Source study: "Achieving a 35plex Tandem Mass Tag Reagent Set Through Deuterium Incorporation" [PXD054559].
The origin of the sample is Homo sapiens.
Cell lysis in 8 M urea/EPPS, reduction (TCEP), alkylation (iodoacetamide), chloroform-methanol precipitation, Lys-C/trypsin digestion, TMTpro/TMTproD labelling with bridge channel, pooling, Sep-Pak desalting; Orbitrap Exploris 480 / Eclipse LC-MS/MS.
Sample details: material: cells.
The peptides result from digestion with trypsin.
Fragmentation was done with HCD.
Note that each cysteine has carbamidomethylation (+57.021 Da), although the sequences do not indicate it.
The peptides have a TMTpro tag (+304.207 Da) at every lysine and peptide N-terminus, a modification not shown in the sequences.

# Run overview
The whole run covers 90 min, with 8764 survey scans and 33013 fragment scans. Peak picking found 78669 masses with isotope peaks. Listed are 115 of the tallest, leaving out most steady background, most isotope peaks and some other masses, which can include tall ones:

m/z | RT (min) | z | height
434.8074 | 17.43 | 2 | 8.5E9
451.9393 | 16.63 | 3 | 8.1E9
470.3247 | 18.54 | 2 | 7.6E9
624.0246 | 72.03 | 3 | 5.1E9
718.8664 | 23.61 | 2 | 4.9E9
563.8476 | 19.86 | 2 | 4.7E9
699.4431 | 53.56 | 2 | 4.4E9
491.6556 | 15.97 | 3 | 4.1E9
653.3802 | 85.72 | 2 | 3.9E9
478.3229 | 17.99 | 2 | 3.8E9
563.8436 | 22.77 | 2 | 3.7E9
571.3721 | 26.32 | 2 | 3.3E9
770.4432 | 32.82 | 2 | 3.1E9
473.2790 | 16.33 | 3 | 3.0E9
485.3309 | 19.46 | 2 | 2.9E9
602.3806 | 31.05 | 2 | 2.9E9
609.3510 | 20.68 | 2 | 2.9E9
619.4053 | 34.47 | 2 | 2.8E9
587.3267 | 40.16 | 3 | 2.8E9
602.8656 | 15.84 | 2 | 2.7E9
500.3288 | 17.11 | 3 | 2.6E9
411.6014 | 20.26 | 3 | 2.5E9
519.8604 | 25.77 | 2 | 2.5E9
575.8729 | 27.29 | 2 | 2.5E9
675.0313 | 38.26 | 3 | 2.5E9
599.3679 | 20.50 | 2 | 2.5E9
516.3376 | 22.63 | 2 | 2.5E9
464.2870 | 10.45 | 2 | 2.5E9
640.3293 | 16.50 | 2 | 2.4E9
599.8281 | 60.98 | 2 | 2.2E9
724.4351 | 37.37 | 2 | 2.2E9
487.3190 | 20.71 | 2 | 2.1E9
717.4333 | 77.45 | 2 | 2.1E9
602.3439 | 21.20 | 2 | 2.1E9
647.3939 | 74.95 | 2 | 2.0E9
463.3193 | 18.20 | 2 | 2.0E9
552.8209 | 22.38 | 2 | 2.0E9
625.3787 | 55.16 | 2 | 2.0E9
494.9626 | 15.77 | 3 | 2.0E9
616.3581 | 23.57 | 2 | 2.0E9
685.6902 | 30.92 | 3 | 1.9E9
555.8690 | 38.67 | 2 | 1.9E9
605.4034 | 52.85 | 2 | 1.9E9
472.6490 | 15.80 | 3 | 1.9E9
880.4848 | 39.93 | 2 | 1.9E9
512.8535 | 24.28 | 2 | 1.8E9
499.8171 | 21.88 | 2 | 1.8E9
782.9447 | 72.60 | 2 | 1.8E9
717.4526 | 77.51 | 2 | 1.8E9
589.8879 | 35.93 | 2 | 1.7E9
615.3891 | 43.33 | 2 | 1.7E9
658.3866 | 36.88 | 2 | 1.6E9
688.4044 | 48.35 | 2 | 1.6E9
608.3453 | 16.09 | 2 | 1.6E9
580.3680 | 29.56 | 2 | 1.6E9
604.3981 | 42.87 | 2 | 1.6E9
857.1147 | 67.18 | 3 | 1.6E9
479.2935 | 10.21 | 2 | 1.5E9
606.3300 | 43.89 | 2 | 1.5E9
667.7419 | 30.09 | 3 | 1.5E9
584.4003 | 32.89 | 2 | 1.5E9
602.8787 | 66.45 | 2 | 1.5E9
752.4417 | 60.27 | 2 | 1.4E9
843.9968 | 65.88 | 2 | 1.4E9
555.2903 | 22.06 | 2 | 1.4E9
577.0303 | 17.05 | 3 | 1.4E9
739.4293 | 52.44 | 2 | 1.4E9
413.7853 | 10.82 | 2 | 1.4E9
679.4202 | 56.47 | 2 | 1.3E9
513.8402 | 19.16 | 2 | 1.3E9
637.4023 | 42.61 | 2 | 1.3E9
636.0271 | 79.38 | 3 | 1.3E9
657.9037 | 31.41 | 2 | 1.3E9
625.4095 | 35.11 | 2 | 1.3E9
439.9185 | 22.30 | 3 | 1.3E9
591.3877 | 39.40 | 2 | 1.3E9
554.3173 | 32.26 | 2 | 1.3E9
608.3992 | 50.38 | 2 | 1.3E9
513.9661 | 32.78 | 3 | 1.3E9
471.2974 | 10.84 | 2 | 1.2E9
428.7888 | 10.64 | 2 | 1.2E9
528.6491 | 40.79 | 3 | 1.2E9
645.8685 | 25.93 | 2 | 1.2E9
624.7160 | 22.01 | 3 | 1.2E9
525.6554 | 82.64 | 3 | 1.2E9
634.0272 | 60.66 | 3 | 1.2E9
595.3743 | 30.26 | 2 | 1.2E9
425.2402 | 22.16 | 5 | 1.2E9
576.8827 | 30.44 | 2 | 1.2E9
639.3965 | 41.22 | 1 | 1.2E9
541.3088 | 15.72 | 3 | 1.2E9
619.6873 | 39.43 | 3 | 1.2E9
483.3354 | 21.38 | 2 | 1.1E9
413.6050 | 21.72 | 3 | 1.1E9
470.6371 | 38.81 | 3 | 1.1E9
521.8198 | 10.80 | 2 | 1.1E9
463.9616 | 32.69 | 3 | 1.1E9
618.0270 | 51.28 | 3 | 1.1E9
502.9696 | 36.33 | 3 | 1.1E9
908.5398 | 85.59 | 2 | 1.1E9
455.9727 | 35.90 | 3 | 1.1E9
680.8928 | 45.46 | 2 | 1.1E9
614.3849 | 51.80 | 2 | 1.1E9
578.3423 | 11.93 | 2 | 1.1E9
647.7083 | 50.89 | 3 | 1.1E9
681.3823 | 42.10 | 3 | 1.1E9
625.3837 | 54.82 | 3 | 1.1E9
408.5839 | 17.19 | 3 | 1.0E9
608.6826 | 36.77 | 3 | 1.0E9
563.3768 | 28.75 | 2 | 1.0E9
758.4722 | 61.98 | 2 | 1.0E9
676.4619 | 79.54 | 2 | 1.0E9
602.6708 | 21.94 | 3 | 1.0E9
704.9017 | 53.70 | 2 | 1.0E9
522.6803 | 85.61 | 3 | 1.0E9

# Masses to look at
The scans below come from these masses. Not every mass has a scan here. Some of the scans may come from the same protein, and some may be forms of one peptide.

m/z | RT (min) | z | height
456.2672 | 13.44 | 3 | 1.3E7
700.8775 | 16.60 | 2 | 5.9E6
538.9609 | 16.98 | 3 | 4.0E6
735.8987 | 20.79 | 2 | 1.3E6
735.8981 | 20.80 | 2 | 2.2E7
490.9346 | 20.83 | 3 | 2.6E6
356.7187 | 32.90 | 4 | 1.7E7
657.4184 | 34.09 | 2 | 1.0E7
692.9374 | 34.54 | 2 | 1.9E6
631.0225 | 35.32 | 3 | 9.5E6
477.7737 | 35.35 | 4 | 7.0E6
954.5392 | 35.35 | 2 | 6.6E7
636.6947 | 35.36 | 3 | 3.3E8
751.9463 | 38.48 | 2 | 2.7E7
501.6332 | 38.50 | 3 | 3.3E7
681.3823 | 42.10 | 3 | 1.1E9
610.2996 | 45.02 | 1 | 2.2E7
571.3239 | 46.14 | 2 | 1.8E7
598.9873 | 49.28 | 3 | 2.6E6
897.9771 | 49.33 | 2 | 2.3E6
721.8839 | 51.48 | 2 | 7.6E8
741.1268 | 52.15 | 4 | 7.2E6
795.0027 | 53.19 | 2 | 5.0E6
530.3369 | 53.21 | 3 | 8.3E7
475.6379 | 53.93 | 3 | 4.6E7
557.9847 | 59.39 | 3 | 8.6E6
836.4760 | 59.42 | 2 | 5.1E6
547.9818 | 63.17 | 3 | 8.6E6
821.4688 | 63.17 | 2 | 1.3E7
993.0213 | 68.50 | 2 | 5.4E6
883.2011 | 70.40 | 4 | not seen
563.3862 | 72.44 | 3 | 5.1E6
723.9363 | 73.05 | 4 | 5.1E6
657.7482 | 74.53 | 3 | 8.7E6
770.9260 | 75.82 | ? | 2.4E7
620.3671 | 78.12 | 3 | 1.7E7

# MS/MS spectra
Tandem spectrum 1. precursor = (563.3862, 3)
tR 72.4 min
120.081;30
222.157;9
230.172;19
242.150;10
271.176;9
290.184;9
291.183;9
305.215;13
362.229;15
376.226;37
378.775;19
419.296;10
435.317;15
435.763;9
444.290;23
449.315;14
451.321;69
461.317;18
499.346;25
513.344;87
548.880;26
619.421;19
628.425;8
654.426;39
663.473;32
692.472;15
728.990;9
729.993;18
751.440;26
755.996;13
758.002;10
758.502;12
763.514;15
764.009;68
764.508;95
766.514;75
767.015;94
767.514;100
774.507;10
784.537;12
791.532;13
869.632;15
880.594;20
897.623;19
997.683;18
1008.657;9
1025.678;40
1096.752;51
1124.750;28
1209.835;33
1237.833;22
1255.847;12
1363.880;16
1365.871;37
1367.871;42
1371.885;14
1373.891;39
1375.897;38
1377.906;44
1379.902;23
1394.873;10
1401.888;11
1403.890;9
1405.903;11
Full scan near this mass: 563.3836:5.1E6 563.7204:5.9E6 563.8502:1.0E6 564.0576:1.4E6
Hits:
1) RPLLLQVLK - 99%
From: Telomere length regulation protein TEL2 homolog (TELO2, Q9Y4R8)
Peak assignments: 271.176: b2-17(2+), 305.215: whole tag, 449.315: b5(2+), 451.321: y1, 461.317: b1, 513.344: b6(2+), 619.421: b8(2+), 654.426: b3-17, 663.473: y3, 767.514: b4-17, 774.507: y4-17, 784.537: b4, 791.532: y4, 869.632: a5, 880.594: b5-17, 897.623: b5, 997.683: a6, 1008.657: b6-17, 1025.678: b6, 1096.752: a7, 1124.750: b7, 1209.835: a8, 1237.833: b8

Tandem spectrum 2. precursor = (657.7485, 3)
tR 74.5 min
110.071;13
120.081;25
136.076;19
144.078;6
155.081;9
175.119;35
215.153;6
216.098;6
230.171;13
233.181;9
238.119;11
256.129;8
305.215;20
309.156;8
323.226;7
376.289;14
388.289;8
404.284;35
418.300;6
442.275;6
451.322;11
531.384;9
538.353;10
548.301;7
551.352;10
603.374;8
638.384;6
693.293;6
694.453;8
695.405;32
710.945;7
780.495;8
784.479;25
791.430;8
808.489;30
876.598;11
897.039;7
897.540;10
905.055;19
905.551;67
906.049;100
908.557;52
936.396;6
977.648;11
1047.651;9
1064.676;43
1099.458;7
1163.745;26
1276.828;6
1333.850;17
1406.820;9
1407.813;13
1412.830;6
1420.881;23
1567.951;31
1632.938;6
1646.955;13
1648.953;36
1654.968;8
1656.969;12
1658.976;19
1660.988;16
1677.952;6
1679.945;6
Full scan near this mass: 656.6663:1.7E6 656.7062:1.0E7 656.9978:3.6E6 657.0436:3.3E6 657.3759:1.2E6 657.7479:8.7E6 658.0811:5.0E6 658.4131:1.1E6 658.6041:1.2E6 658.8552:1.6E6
Hits:
1) VFSGLVSTGLKVR - 99%
From: Elongation factor 2 (EEF2, P13639)
Peak assignments: 120.081: F immonium, 175.119: y1, 305.215: whole tag, 376.289: a1, 404.284: b1, 551.352: b2, 638.384: b3, 695.405: b4, 710.945: y11(2+), 780.495: a5, 784.479: y12(2+), 808.489: b5, 876.598: y5, 977.648: y6, 1047.651: y7-17, 1064.676: y7, 1163.745: y8, 1276.828: y9, 1333.850: y10, 1420.881: y11, 1567.951: y12

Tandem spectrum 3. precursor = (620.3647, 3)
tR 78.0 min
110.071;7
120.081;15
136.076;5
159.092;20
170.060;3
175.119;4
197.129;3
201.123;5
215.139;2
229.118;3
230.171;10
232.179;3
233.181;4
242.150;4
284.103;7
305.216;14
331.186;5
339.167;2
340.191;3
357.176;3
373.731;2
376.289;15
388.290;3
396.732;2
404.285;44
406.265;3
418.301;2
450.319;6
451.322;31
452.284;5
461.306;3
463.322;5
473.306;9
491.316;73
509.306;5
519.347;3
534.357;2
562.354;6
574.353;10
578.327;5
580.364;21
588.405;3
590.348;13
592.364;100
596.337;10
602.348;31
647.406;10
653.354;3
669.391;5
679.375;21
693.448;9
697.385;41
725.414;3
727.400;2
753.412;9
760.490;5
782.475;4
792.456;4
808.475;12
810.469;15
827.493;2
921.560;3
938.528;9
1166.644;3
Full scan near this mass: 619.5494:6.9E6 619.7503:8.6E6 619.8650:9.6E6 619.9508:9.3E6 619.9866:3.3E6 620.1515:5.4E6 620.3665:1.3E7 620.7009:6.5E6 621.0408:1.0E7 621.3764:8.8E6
Hits:
1) FGSTLQLDLEK - 99%
From: R3H and coiled-coil domain-containing protein 1 (R3HCC1, Q9Y3T6)
Peak assignments: 120.081: F immonium, 305.216: whole tag, 357.176: int(QLD), 451.322: y1, 452.284: b1, 509.306: b2, 562.354: y2-18, 578.327: b3-18, 580.364: y2, 596.337: b3, 669.391: a4, 679.375: b4-18, 693.448: y3, 697.385: b4, 782.475: a5, 792.456: b5-18, 808.475: y4, 810.469: b5, 921.560: y5, 938.528: b6, 1166.644: b8

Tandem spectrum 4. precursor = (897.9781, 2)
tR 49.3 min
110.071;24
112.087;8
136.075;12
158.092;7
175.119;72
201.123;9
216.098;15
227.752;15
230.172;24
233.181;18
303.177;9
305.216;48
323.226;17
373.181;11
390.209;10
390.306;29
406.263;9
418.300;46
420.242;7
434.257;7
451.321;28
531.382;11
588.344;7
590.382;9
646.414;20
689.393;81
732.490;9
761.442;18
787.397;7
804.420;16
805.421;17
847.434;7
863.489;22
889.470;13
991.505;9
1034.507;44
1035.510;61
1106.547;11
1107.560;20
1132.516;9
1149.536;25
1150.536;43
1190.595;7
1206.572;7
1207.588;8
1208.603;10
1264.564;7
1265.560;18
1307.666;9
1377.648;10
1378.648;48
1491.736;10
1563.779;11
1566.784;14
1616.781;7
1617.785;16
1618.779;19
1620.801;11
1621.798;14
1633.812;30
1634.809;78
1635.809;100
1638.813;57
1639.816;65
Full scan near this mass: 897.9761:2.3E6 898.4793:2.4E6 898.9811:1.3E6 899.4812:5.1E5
Hits:
1) ILDDTEDTVVSQR - 99%
From: RNA-binding protein 34 (RBM34, P42696)
Peak assignments: 112.087: R-17 immonium, 158.092: y1-17, 175.119: y1, 303.177: y2, 305.216: whole tag, 373.181: y3-17, 390.209: y3, 390.306: a1, 418.300: b1, 531.382: b2, 588.344: y5, 646.414: b3, 689.393: y6, 761.442: b4, 787.397: y7-17, 804.420: y7, 1034.507: y9, 1106.547: b7, 1132.516: y10-17, 1149.536: y10, 1207.588: b8, 1264.564: y11, 1377.648: y12

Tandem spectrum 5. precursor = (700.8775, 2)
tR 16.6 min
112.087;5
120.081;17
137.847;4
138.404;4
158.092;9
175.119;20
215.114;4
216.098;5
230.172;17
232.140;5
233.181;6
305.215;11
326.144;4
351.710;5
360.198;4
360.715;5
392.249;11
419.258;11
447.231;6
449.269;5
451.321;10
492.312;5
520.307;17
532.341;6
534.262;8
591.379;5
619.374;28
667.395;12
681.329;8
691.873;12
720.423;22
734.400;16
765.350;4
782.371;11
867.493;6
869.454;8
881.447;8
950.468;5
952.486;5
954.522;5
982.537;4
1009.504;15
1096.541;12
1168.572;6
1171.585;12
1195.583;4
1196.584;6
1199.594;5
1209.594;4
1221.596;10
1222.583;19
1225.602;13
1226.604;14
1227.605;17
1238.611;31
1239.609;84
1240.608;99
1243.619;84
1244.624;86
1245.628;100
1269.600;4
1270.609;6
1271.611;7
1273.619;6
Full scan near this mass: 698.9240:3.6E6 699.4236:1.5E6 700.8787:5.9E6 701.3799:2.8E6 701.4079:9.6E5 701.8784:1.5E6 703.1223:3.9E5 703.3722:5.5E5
Hits:
1) SGAVTFSSQGR - 99%
From: WD repeat and HMG-box DNA-binding protein 1 (WDHD1, O75717)
Peak assignments: 112.087: R-17 immonium, 120.081: F immonium, 158.092: y1-17, 175.119: y1, 215.114: y2-17, 232.140: y2, 305.215: whole tag, 360.198: y3, 392.249: b1, 447.231: y4, 449.269: b2, 492.312: a3, 520.307: b3, 534.262: y5, 591.379: a4, 619.374: b4, 681.329: y6, 691.873: parent-18(2+), 720.423: b5, 765.350: y7-17, 782.371: y7, 867.493: b6, 881.447: y8, 952.486: y9, 954.522: b7, 1009.504: y10, 1209.594: b10-17
Apparently also in the isolation window: NLSDSEK (2+), giving 451.321: y1, 532.341: b2, 667.395: y3, 734.400: b4, 869.454: y5, 982.537: y6

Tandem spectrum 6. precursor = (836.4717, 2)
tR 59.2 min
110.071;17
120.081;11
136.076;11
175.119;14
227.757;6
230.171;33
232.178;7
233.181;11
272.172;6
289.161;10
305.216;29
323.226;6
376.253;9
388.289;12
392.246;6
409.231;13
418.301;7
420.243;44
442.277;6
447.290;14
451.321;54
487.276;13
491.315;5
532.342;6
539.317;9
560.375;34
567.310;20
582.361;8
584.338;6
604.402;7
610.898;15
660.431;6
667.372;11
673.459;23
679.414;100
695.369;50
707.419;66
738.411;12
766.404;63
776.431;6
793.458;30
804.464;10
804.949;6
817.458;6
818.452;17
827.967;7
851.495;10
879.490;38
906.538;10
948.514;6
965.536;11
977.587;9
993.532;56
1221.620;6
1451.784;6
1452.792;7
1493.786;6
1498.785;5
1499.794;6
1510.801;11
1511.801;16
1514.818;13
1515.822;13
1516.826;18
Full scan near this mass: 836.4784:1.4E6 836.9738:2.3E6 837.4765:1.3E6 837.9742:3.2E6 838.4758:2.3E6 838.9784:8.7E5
Hits:
1) DFQALNPMK - 99%
From: Maleylacetoacetate isomerase (GSTZ1, O43708)
Peak assignments: 120.081: F immonium, 305.216: whole tag, 392.246: a1, 420.243: b1, 451.321: y1, 539.317: a2, 567.310: b2, 582.361: y2, 667.372: a3, 679.414: y3, 695.369: b3, 738.411: a4, 766.404: b4, 776.431: y4-17, 793.458: y4, 827.967: parent-17(2+), 851.495: a5, 879.490: b5, 906.538: y5, 965.536: a6, 977.587: y6, 993.532: b6, 1221.620: b8

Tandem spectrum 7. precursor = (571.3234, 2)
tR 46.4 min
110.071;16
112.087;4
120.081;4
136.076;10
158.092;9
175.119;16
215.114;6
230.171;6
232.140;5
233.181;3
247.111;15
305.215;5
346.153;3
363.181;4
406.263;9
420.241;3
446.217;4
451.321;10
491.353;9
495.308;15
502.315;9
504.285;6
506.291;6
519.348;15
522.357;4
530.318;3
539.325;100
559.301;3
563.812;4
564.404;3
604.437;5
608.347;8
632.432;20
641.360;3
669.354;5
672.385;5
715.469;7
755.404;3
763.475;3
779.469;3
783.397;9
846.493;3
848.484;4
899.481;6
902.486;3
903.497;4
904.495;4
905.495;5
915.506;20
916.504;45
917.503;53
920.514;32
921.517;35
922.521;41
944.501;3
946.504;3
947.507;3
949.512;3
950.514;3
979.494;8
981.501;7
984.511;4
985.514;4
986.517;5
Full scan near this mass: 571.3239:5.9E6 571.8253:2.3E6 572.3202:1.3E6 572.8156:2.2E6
Hits:
1) TILM(ox)MGR - 98%
From: Elongation factor 2 (EEF2, P13639)
Peak assignments: 112.087: R-17 immonium, 158.092: y1-17, 175.119: y1, 215.114: y2-17, 232.140: y2, 305.215: whole tag, 346.153: y3-17, 363.181: y3, 406.263: b1, 446.217: y4-64, 491.353: a2, 519.348: b2, 539.325: parent-64(2+), 559.301: y5-64, 604.437: a3, 632.432: b3, 672.385: y6-64, 715.469: b4-64, 779.469: b4, 949.512: b6-18, 950.514: b6-18+i

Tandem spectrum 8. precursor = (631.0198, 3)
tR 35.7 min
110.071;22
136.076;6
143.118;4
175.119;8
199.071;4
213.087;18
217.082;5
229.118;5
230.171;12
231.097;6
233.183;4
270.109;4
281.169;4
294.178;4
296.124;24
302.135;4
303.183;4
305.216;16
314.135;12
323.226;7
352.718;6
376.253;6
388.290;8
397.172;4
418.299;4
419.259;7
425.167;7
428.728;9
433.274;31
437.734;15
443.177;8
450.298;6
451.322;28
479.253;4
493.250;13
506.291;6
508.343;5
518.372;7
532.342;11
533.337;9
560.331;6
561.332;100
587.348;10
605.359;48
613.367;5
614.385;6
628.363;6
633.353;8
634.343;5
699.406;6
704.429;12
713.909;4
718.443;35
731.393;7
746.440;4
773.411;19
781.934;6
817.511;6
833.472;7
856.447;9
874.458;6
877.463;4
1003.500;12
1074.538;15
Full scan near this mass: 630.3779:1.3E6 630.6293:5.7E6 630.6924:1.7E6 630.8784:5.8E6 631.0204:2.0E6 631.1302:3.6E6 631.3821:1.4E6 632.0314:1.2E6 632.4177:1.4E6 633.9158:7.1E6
Hits:
1) QQPDTEAVLN(-nh3)GK - 75%
From: Methylosome subunit pICln (CLNS1A, P54105), if the peptide is right
Peak assignments: 199.071: int(DT-18), 213.087: int(PD), 217.082: int(DT), 231.097: int(TE), 296.124: int(PDT-18), 302.135: int(TEA), 303.183: y3(2+), 305.216: whole tag, 314.135: int(PDT), 433.274: b1, 443.177: int(PDTE), 451.322: y1, 508.343: y2, 533.337: a2, 561.332: b2, 587.348: y3-18, 605.359: y3, 718.443: y4, 773.411: b4, 817.511: y5, 856.447: b5-18, 874.458: b5, 1003.500: b6, 1074.538: b7

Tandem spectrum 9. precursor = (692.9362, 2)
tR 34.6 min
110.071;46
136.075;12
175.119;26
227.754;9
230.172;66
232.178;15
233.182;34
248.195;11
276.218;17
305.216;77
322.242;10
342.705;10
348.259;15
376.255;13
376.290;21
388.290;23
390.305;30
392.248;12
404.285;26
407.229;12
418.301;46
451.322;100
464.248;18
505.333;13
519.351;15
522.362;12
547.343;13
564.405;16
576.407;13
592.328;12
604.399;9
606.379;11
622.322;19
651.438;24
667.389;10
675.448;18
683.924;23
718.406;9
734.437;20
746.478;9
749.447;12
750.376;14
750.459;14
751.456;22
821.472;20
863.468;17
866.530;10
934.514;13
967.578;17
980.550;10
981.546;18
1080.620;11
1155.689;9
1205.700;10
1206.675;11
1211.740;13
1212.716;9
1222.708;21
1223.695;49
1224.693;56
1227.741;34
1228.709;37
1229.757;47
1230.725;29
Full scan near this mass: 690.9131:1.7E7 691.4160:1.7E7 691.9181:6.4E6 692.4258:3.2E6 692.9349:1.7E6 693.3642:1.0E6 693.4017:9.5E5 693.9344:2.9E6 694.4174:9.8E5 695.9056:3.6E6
Hits:
1) LTSQSLK - 85%
From: GREB1-like protein (GREB1L, Q9C091)
Peak assignments: 305.216: whole tag, 390.305: a1, 418.301: b1, 451.322: y1, 519.351: b2, 564.405: y2, 606.379: b3, 651.438: y3, 734.437: b4, 821.472: b5, 866.530: y5, 967.578: y6

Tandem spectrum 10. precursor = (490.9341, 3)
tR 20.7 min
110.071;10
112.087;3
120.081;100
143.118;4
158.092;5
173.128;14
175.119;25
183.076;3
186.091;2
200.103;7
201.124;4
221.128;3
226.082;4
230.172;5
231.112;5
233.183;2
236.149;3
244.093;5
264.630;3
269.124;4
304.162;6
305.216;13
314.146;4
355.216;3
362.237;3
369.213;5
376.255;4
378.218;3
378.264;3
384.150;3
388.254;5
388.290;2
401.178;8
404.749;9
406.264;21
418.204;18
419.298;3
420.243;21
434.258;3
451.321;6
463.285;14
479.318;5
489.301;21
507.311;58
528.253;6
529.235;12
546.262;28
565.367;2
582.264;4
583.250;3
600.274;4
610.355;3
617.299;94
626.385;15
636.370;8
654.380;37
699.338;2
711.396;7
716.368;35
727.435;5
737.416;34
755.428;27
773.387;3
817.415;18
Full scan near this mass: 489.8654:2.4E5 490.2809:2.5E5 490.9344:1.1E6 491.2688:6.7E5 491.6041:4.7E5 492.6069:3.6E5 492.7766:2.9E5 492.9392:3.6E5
Hits:
1) TTFTVAQNER - 99%
From: Sulfotransferase 1A1 (SULT1A1, P50225) (or a close relative)
Peak assignments: 112.087: R-17 immonium, 120.081: F immonium, 158.092: y1-17, 173.128: int(TV-28), 175.119: y1, 200.103: int(AQ), 201.124: int(TV), 226.082: int(NE-18), 244.093: int(NE), 264.630: y4-18(2+), 304.162: y2, 305.216: whole tag, 314.146: int(AQN), 378.264: a1, 401.178: y3-17, 406.264: b1, 418.204: y3, 479.318: a2, 489.301: b2-18, 507.311: b2, 528.253: y4-18, 529.235: y4-17, 546.262: y4, 600.274: y5-17, 617.299: y5, 626.385: a3, 636.370: b3-18, 654.380: b3, 699.338: y6-17, 716.368: y6, 727.435: a4, 737.416: b4-18, 755.428: b4, 817.415: y7

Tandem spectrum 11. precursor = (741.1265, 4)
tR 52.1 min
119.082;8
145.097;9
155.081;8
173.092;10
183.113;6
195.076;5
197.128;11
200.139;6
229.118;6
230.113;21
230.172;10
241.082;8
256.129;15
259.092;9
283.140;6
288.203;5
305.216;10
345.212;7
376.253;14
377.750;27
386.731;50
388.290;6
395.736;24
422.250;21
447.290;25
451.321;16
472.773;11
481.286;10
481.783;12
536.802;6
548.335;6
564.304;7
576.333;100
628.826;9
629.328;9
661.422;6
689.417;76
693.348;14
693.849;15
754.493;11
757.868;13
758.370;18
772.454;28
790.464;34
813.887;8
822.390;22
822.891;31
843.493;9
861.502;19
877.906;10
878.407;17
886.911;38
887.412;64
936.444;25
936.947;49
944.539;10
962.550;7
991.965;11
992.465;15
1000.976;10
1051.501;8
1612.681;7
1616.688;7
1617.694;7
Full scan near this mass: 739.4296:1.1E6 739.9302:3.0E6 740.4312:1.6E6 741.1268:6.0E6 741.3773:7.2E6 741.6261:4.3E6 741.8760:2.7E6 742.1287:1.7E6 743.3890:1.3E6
Hits:
1) AAELTATQVEEEEEEEDFRK - 99%
From: WD repeat and HMG-box DNA-binding protein 1 (WDHD1, O75717)
Peak assignments: 145.097: int(TA-28), 155.081: int(TA-18), 173.092: int(TA), 229.118: int(VE), 230.113: int(TQ), 241.082: int(EE-18), 259.092: int(EE), 305.216: whole tag, 376.253: b1, 377.750: y3(2+), 447.290: b2, 451.321: y1, 548.335: a3, 564.304: y6(2+), 576.333: b3, 628.826: y7(2+), 629.328: y7(2+)+i, 661.422: a4, 689.417: b4, 693.348: y8(2+), 693.849: y8(2+)+i, 754.493: y3, 757.868: y9(2+), 758.370: y16(3+), 772.454: b5-18, 790.464: b5, 822.390: y10(2+), 822.891: y10(2+)+i, 843.493: b6-18, 861.502: b6, 877.906: y11-18(2+), 878.407: y11-17(2+), 886.911: y11(2+), 887.412: y11(2+)+i, 936.444: y12(2+), 936.947: y12(2+)+i, 944.539: b7-18, 962.550: b7, 991.965: y13-17(2+), 992.465: y13-17(2+)+i

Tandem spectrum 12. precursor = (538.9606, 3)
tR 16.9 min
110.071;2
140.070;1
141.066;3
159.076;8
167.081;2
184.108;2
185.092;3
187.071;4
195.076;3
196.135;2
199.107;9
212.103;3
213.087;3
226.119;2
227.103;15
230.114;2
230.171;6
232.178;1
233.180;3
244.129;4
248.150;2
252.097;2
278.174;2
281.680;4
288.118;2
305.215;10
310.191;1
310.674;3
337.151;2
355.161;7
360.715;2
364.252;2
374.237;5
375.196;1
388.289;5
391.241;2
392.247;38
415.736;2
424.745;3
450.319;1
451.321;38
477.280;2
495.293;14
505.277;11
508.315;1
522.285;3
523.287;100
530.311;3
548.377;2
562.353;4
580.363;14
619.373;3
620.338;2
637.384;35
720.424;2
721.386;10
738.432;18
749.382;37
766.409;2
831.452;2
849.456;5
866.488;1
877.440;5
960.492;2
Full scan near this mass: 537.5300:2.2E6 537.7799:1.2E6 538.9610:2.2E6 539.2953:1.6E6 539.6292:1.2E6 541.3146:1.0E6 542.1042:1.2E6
Hits:
1) SMPEQTGEK - 99%
From: Large ribosomal subunit protein eL30 (RPL30, P62888)
Peak assignments: 141.066: int(TG-18), 159.076: int(TG), 187.071: int(GE), 199.107: int(PE-28), 212.103: int(QT-18), 227.103: int(PE), 230.114: int(QT), 281.680: y2-18(2+), 288.118: int(TGE), 305.215: whole tag, 310.191: y3-18(2+), 337.151: int(PEQ-18), 355.161: int(PEQ), 360.715: y4-18(2+), 364.252: a1, 392.247: b1, 424.745: y5-18(2+), 451.321: y1, 495.293: a2, 505.277: b2-18, 523.287: b2, 562.353: y2-18, 580.363: y2, 619.373: y3-18, 620.338: b3, 637.384: y3, 720.424: y4-18, 721.386: a4, 738.432: y4, 749.382: b4, 849.456: y5-17, 866.488: y5, 877.440: b5

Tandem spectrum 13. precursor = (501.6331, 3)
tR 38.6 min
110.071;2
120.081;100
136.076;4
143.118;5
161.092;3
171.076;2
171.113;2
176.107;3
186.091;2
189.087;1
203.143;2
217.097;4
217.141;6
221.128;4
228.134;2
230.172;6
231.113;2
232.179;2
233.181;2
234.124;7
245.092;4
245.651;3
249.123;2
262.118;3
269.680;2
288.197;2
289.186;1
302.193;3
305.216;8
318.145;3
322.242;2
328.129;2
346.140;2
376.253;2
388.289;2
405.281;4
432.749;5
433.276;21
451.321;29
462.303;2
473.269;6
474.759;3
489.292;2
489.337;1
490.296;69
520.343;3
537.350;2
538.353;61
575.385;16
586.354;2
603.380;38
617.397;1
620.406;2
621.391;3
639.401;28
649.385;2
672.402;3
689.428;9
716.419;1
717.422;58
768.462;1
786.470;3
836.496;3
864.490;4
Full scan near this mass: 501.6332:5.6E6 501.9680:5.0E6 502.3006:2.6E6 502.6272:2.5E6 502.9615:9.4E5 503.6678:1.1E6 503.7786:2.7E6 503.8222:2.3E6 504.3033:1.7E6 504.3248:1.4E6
Hits:
1) QGLNFTSK - 99%
From: RNA-binding protein 34 (RBM34, P42696)
Peak assignments: 120.081: F immonium, 143.118: int(GL-28), 161.092: int(TS-28), 171.076: int(TS-18), 171.113: int(GL), 189.087: int(TS), 221.128: int(FT-28), 228.134: int(LN), 231.113: int(FT-18), 234.124: int(NF-28), 249.123: int(FT), 262.118: int(NF), 269.680: y2(2+), 305.216: whole tag, 405.281: a1, 433.276: b1, 451.321: y1, 462.303: a2, 473.269: b2-17, 490.296: b2, 520.343: y2-18, 538.353: y2, 575.385: a3, 586.354: b3-17, 603.380: b3, 621.391: y3-18, 639.401: y3, 689.428: a4, 717.422: b4, 768.462: y4-18, 786.470: y4, 836.496: a5, 864.490: b5

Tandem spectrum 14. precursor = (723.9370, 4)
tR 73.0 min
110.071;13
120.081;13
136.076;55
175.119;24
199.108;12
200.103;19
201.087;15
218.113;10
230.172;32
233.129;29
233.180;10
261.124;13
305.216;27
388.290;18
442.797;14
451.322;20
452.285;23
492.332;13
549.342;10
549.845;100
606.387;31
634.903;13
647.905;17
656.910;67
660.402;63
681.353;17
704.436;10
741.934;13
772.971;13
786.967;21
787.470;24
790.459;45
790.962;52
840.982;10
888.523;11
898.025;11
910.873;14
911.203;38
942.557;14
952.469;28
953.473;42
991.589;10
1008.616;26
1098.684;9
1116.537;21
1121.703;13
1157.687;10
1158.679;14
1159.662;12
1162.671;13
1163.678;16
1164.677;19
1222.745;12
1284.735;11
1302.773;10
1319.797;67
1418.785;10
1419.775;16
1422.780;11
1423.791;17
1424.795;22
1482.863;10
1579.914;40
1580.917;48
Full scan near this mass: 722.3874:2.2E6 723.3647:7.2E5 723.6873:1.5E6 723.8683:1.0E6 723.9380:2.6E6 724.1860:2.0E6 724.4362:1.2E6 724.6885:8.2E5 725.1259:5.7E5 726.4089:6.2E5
Hits:
1) FKVDLTPYPTISSINKR selected as M+1 - 99%
From: Maleylacetoacetate isomerase (GSTZ1, O43708)
Peak assignments: 120.081: F immonium, 136.076: Y immonium, 175.119: y1, 199.108: int(TP), 233.129: int(PY-28), 261.124: int(PY), 305.216: whole tag, 442.797: b2(2+), 452.285: b1, 492.332: b3(2+), 549.845: b4(2+), 606.387: b5(2+), 647.905: b6-18(2+), 656.910: b6(2+), 660.402: y9(2+), 704.436: y3-17, 741.934: y10(2+), 786.967: b8(2+), 787.470: b8(2+)+i, 790.459: y11(2+), 790.962: y11(2+)+i, 840.982: y12(2+), 888.523: y13-18(2+), 942.557: b11(2+), 991.589: y6-17, 1008.616: y6, 1098.684: b4, 1121.703: y7, 1222.745: y8, 1302.773: y9-17, 1319.797: y9, 1482.863: y10, 1579.914: y11, 1580.917: y11+i

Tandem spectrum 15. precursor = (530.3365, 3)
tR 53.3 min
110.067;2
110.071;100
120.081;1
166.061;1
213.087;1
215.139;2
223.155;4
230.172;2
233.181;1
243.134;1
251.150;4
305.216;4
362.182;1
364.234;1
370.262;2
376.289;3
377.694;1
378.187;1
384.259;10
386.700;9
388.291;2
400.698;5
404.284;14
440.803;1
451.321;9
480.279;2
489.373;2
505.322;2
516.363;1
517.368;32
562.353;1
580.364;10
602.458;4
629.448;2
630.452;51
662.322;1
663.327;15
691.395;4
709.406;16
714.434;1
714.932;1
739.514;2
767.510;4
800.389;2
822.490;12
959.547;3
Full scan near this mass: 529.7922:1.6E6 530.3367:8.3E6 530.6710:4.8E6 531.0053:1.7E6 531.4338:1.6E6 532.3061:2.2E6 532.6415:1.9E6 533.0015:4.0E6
Hits:
1) VLLHLEEK - 99%
From: Telomere length regulation protein TEL2 homolog (TELO2, Q9Y4R8)
Peak assignments: 110.071: H immonium, 215.139: int(LE-28), 223.155: int(LH-28), 243.134: int(LE), 251.150: int(LH), 305.216: whole tag, 364.234: int(LLH), 376.289: a1, 384.259: b4(2+), 404.284: b1, 440.803: b5(2+), 451.321: y1, 480.279: y5(2+), 489.373: a2, 505.322: b6(2+), 517.368: b2, 562.353: y2-18, 580.364: y2, 602.458: a3, 630.452: b3, 691.395: y3-18, 709.406: y3, 739.514: a4, 767.510: b4, 822.490: y4, 959.547: y5

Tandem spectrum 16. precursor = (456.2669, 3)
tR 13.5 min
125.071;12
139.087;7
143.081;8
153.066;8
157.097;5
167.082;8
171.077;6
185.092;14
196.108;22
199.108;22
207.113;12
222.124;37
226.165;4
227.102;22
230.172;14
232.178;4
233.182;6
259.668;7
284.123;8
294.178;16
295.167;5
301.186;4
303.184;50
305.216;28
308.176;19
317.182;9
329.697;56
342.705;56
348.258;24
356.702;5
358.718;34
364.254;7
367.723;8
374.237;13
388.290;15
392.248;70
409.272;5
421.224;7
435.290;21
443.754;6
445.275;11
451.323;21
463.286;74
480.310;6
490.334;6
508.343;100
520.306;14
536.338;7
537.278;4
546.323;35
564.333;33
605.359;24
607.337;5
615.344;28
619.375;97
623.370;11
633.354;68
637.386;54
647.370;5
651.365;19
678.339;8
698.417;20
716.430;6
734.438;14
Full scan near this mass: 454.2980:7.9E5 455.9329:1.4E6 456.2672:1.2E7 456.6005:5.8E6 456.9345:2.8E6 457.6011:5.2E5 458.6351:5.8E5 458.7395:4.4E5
Hits: no peptide assigned

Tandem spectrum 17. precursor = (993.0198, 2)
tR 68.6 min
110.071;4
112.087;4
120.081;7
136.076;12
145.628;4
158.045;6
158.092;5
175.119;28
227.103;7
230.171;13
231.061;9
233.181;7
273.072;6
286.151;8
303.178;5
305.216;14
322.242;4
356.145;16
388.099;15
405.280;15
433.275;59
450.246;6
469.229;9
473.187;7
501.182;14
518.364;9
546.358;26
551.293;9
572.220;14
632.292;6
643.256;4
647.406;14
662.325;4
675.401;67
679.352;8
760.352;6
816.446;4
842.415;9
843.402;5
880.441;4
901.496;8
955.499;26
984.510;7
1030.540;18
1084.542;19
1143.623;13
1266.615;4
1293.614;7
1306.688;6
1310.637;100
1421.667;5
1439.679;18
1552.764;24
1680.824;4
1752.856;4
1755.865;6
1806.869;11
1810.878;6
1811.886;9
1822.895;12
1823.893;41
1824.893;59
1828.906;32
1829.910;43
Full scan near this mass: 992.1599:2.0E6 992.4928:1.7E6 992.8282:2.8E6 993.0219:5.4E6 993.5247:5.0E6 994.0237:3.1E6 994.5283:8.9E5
Hits:
1) QLEPEELYQTFQR - 99%
From: Elongation factor 2 (EEF2, P13639)
Peak assignments: 112.087: R-17 immonium, 120.081: F immonium, 136.076: Y immonium, 158.092: y1-17, 175.119: y1, 227.103: int(EP), 286.151: y2-17, 303.178: y2, 305.216: whole tag, 356.145: int(EPE), 405.280: a1, 433.275: b1, 450.246: y3, 469.229: int(LEPE), 518.364: a2, 546.358: b2, 551.293: y4, 632.292: int(PEELY), 647.406: a3, 662.325: y5-17, 675.401: b3, 679.352: y5, 760.352: int(PEELYQ), 842.415: y6, 901.496: b5, 955.499: y7, 984.510: parent-17(2+), 1030.540: b6, 1084.542: y8, 1143.623: b7, 1293.614: y10-17, 1306.688: b8, 1310.637: y10, 1421.667: y11-18, 1439.679: y11, 1552.764: y12

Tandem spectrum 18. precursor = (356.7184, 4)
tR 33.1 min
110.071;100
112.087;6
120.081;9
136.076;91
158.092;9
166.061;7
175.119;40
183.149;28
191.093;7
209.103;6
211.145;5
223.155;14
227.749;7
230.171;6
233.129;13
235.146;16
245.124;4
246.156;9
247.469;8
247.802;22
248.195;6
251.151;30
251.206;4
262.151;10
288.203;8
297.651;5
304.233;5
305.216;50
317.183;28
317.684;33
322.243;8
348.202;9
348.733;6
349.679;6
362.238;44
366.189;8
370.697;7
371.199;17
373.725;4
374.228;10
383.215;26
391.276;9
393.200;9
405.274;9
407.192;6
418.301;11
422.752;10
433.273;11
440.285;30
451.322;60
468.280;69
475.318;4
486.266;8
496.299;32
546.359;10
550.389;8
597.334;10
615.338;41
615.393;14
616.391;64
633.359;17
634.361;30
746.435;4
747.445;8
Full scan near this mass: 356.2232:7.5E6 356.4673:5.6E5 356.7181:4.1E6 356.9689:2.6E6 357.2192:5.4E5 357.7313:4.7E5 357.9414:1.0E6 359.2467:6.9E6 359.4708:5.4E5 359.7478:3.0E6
Hits:
1) YIPLHLHAR - 99%
From: Pseudouridylate synthase RPUSD4, mitochondrial (RPUSD4, Q96CM3)
Peak assignments: 110.071: H immonium, 112.087: R-17 immonium, 136.076: Y immonium, 158.092: y1-17, 175.119: y1, 246.156: y2, 305.216: whole tag, 317.183: y5(2+), 348.202: int(PLH), 366.189: y3-17, 373.725: y6(2+), 383.215: y3, 440.285: a1, 468.280: b1, 496.299: y4, 633.359: y5, 746.435: y6

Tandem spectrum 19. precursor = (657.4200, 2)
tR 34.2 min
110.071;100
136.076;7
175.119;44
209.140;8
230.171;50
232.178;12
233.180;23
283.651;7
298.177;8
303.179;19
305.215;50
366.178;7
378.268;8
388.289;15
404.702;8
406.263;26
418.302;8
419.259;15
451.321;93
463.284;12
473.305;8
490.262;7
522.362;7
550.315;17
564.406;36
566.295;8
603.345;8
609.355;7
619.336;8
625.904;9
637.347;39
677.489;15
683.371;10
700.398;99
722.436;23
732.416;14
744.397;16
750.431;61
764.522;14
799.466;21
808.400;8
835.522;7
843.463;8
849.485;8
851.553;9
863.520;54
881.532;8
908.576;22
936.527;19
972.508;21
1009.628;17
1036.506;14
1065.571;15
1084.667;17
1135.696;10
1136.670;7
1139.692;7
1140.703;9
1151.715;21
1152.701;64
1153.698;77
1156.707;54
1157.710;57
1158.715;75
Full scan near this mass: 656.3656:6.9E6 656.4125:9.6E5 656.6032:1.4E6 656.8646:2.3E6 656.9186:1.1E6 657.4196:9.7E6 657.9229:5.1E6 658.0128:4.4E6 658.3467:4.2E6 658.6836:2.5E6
Hits:
1) TGSSLLK - 99%
From: WD repeat and HMG-box DNA-binding protein 1 (WDHD1, O75717)
Peak assignments: 305.215: whole tag, 378.268: a1, 406.263: b1, 451.321: y1, 463.284: b2, 550.315: b3, 564.406: y2, 609.355: a4, 619.336: b4-18, 637.347: b4, 677.489: y3, 722.436: a5, 732.416: b5-18, 750.431: b5, 764.522: y4, 835.522: a6, 851.553: y5, 863.520: b6, 908.576: y6
Apparently also in the isolation window: NM(ox)QNVEHVPLSLDR (3+), giving 175.119: y1, 490.262: y4, 566.295: b2, 603.345: y5, 700.398: y6, 799.466: y7, 808.400: b4, 936.527: y8, 1036.506: b6, 1065.571: y9

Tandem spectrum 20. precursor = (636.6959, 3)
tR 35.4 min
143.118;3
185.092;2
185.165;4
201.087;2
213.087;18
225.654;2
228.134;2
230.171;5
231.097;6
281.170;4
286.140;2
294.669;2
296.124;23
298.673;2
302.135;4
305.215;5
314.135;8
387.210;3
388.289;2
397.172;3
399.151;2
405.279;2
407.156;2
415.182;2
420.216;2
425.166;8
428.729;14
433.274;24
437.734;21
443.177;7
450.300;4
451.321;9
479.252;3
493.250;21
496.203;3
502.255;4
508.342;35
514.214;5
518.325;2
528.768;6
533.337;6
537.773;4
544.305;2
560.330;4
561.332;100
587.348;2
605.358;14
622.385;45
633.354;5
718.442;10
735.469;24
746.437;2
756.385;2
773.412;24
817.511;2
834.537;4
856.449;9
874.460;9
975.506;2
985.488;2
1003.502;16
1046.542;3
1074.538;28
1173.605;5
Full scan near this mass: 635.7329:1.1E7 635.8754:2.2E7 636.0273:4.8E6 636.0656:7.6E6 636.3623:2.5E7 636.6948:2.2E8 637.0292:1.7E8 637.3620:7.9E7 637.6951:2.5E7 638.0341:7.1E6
Hits:
1) QQPDTEAVLNGK - 99%
From: Methylosome subunit pICln (CLNS1A, P54105)
Peak assignments: 185.092: int(PD-28), 201.087: int(EA), 213.087: int(PD), 228.134: int(LN), 231.097: int(TE), 296.124: int(PDT-18), 302.135: int(TEA), 305.215: whole tag, 314.135: int(PDT), 405.279: a1, 433.274: b1, 443.177: int(PDTE), 451.321: y1, 508.342: y2, 514.214: int(PDTEA), 533.337: a2, 544.305: b2-17, 561.332: b2, 605.358: y3-17, 622.385: y3, 718.442: y4-17, 735.469: y4, 756.385: b4-17, 773.412: b4, 817.511: y5-17, 834.537: y5, 856.449: b5-18, 874.460: b5, 975.506: a6, 985.488: b6-18, 1003.502: b6, 1046.542: a7, 1074.538: b7, 1173.605: b8

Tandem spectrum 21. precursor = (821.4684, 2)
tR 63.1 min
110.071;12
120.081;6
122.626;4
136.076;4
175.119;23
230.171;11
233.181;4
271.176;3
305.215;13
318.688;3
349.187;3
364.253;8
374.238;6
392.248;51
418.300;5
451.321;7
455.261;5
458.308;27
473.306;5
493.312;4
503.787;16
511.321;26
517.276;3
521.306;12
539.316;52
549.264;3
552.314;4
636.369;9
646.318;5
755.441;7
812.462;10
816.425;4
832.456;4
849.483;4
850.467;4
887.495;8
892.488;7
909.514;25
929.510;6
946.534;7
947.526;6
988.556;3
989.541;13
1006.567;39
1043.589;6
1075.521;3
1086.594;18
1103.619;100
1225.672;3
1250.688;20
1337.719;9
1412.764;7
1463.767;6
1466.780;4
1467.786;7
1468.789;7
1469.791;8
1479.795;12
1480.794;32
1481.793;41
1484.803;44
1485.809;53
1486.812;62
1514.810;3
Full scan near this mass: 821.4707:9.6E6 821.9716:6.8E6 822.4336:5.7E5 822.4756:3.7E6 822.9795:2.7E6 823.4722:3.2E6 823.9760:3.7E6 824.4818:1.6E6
Hits:
1) SFPPPGPAEGLLR - 99%
From: Methylosome subunit pICln (CLNS1A, P54105)
Peak assignments: 120.081: F immonium, 175.119: y1, 271.176: y2-17, 305.215: whole tag, 349.187: int(PPPG), 364.253: a1, 392.248: b1, 455.261: y9(2+), 458.308: y4, 503.787: y10(2+), 511.321: a2, 517.276: int(PPPGPA), 521.306: b2-18, 539.316: b2, 549.264: int(PPGPAE), 552.314: y11(2+), 636.369: b3, 755.441: y7, 812.462: y8, 887.495: b6, 892.488: y9-17, 909.514: y9, 988.556: y10-18, 989.541: y10-17, 1006.567: y10, 1086.594: y11-17, 1103.619: y11, 1250.688: y12

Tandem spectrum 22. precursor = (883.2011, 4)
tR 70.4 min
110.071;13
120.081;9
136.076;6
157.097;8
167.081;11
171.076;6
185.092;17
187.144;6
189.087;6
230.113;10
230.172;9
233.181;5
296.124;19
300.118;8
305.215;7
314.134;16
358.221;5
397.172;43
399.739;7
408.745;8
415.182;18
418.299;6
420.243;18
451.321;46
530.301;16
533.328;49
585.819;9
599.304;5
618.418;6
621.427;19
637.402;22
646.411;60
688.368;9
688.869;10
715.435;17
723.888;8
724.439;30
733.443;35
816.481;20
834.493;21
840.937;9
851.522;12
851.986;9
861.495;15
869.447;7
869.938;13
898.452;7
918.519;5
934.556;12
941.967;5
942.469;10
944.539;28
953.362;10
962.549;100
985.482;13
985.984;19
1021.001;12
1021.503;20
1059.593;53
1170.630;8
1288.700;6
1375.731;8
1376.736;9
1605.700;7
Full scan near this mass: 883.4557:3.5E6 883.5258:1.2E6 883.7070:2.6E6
Hits:
1) DLLSTQPSETLASSDSFASTQPTHSWK - 99%
From: Survival of motor neuron-related-splicing factor 30 (SMNDC1, O75940)
Peak assignments: 110.071: H immonium, 120.081: F immonium, 157.097: int(PS-28), 167.081: int(PS-18), 171.076: int(ST-18), 185.092: int(PS), 189.087: int(ST), 230.113: int(TQ), 296.124: int(PSE-18), 305.215: whole tag, 314.134: int(PSE), 415.182: int(PSET), 420.243: b1, 451.321: y1, 530.301: y6(2+), 533.328: b2, 585.819: y7-17(2+), 599.304: y13(3+), 618.418: a3, 637.402: y2, 646.411: b3, 688.368: y9(2+), 688.869: y9(2+)+i, 715.435: b4-18, 723.888: y10(2+), 724.439: y3, 733.443: b4, 816.481: b5-18, 834.493: b5, 840.937: y12(2+), 861.495: y4, 898.452: y13(2+), 934.556: a6, 941.967: y14(2+), 942.469: y14(2+)+i, 944.539: b6-18, 962.549: b6, 985.482: y15(2+), 985.984: y15(2+)+i, 1021.001: y16(2+), 1021.503: y16(2+)+i, 1170.630: y7-17, 1288.700: y8, 1375.731: y9, 1376.736: b10

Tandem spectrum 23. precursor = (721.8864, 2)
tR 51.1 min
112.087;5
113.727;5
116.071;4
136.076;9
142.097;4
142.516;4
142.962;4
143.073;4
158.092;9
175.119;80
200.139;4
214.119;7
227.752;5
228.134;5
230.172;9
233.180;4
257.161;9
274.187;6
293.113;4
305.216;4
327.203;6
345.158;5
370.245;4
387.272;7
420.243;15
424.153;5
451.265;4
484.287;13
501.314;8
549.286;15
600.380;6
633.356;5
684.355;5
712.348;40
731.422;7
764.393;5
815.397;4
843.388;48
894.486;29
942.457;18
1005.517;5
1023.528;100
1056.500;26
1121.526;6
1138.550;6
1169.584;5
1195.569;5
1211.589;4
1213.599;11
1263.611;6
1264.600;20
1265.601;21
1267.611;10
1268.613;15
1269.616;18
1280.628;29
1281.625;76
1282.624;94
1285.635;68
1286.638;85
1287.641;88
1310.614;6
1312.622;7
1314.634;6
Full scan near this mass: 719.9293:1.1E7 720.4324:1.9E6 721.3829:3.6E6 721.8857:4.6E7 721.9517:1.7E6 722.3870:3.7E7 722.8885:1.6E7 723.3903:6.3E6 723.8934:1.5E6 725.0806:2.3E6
Hits:
1) DEYMVNLVR - 99%
From: Large ribosomal subunit protein mL39 (MRPL39, Q9NYK5)
Peak assignments: 112.087: R-17 immonium, 136.076: Y immonium, 158.092: y1-17, 175.119: y1, 200.139: int(NL-28), 214.119: int(VN), 228.134: int(NL), 257.161: y2-17, 274.187: y2, 293.113: int(EY), 305.216: whole tag, 327.203: int(VNL), 345.158: int(MVN), 370.245: y3-17, 387.272: y3, 420.243: b1, 424.153: int(EYM), 484.287: y4-17, 501.314: y4, 549.286: b2, 600.380: y5, 684.355: a3, 712.348: b3, 731.422: y6, 815.397: a4, 843.388: b4, 894.486: y7, 942.457: b5, 1005.517: y8-18, 1023.528: y8, 1056.500: b6, 1169.584: b7

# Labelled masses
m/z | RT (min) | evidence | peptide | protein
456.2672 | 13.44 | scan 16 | unknown | -
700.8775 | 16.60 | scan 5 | SGAVTFSSQGR | WDHD1
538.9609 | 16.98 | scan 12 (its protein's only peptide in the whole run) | SMPEQTGEK | RPL30 (rests on one peptide)
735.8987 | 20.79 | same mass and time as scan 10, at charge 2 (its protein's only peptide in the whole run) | TTFTVAQNER | SULT1A1 (or a close relative) (rests on one peptide)
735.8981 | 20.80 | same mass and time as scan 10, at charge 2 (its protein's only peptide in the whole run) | TTFTVAQNER | SULT1A1 (or a close relative) (rests on one peptide)
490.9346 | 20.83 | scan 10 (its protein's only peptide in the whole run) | TTFTVAQNER | SULT1A1 (or a close relative) (rests on one peptide)
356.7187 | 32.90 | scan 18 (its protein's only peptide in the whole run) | YIPLHLHAR | RPUSD4 (rests on one peptide)
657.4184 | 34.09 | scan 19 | TGSSLLK | WDHD1
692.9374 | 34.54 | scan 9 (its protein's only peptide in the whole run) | LTSQSLK | GREB1L (rests on one peptide)
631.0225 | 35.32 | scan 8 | QQPDTEAVLN(-nh3)GK (uncertain) | CLNS1A, if the peptide is right
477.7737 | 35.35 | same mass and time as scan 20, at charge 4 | QQPDTEAVLNGK | CLNS1A
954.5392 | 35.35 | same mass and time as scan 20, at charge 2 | QQPDTEAVLNGK | CLNS1A
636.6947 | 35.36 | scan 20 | QQPDTEAVLNGK | CLNS1A
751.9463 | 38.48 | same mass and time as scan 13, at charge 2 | QGLNFTSK | RBM34
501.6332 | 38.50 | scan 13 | QGLNFTSK | RBM34
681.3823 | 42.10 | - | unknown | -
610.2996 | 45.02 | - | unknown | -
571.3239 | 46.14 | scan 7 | TILM(ox)MGR | EEF2
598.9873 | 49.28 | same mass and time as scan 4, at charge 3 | ILDDTEDTVVSQR | RBM34
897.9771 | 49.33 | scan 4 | ILDDTEDTVVSQR | RBM34
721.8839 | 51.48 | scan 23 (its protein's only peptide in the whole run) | DEYMVNLVR | MRPL39 (rests on one peptide)
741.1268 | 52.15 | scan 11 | AAELTATQVEEEEEEEDFRK | WDHD1
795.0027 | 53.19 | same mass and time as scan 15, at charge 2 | VLLHLEEK | TELO2
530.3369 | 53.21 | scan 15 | VLLHLEEK | TELO2
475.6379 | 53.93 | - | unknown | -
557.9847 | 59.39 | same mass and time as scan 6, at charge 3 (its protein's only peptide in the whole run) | DFQALNPMK | GSTZ1 (rests on one peptide)
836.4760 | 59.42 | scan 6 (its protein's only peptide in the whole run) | DFQALNPMK | GSTZ1 (rests on one peptide)
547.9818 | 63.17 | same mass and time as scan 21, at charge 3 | SFPPPGPAEGLLR | CLNS1A
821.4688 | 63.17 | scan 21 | SFPPPGPAEGLLR | CLNS1A
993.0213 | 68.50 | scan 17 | QLEPEELYQTFQR | EEF2
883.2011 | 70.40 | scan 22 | DLLSTQPSETLASSDSFASTQPTHSWK | SMNDC1
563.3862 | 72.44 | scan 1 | RPLLLQVLK | TELO2
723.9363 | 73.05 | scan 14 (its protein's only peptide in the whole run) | FKVDLTPYPTISSINKR selected as M+1 | GSTZ1 (rests on one peptide)
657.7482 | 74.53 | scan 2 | VFSGLVSTGLKVR | EEF2
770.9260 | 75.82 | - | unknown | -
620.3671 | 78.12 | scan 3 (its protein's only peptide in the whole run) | FGSTLQLDLEK | R3HCC1 (rests on one peptide)

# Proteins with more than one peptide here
- Scans 1 and 15: 2 peptides of Telomere length regulation protein TEL2 homolog (TELO2, Q9Y4R8). These scans cover residues 329-337 and 559-566 of its 837 residues.
- Scans 2, 7 and 17: 3 peptides of Elongation factor 2 (EEF2, P13639). These scans cover residues 168-180, 416-428 and 450-456 of its 858 residues.
- Scans 4 and 13: 2 peptides of RNA-binding protein 34 (RBM34, P42696). These scans cover residues 157-169 and 385-392 of its 430 residues.
- Scans 5, 11 and 19: 3 peptides of WD repeat and HMG-box DNA-binding protein 1 (WDHD1, O75717). These scans cover residues 391-397, 820-839 and 900-910 of its 1129 residues.
- Scans 6 and 14: 2 peptides of Maleylacetoacetate isomerase (GSTZ1, O43708). These scans cover residues 49-57 and 176-192 of its 216 residues.
- Scans 20 and 21: 2 peptides of Methylosome subunit pICln (CLNS1A, P54105). These scans cover residues 6-30 of its 237 residues. Scan 8 may belong here too.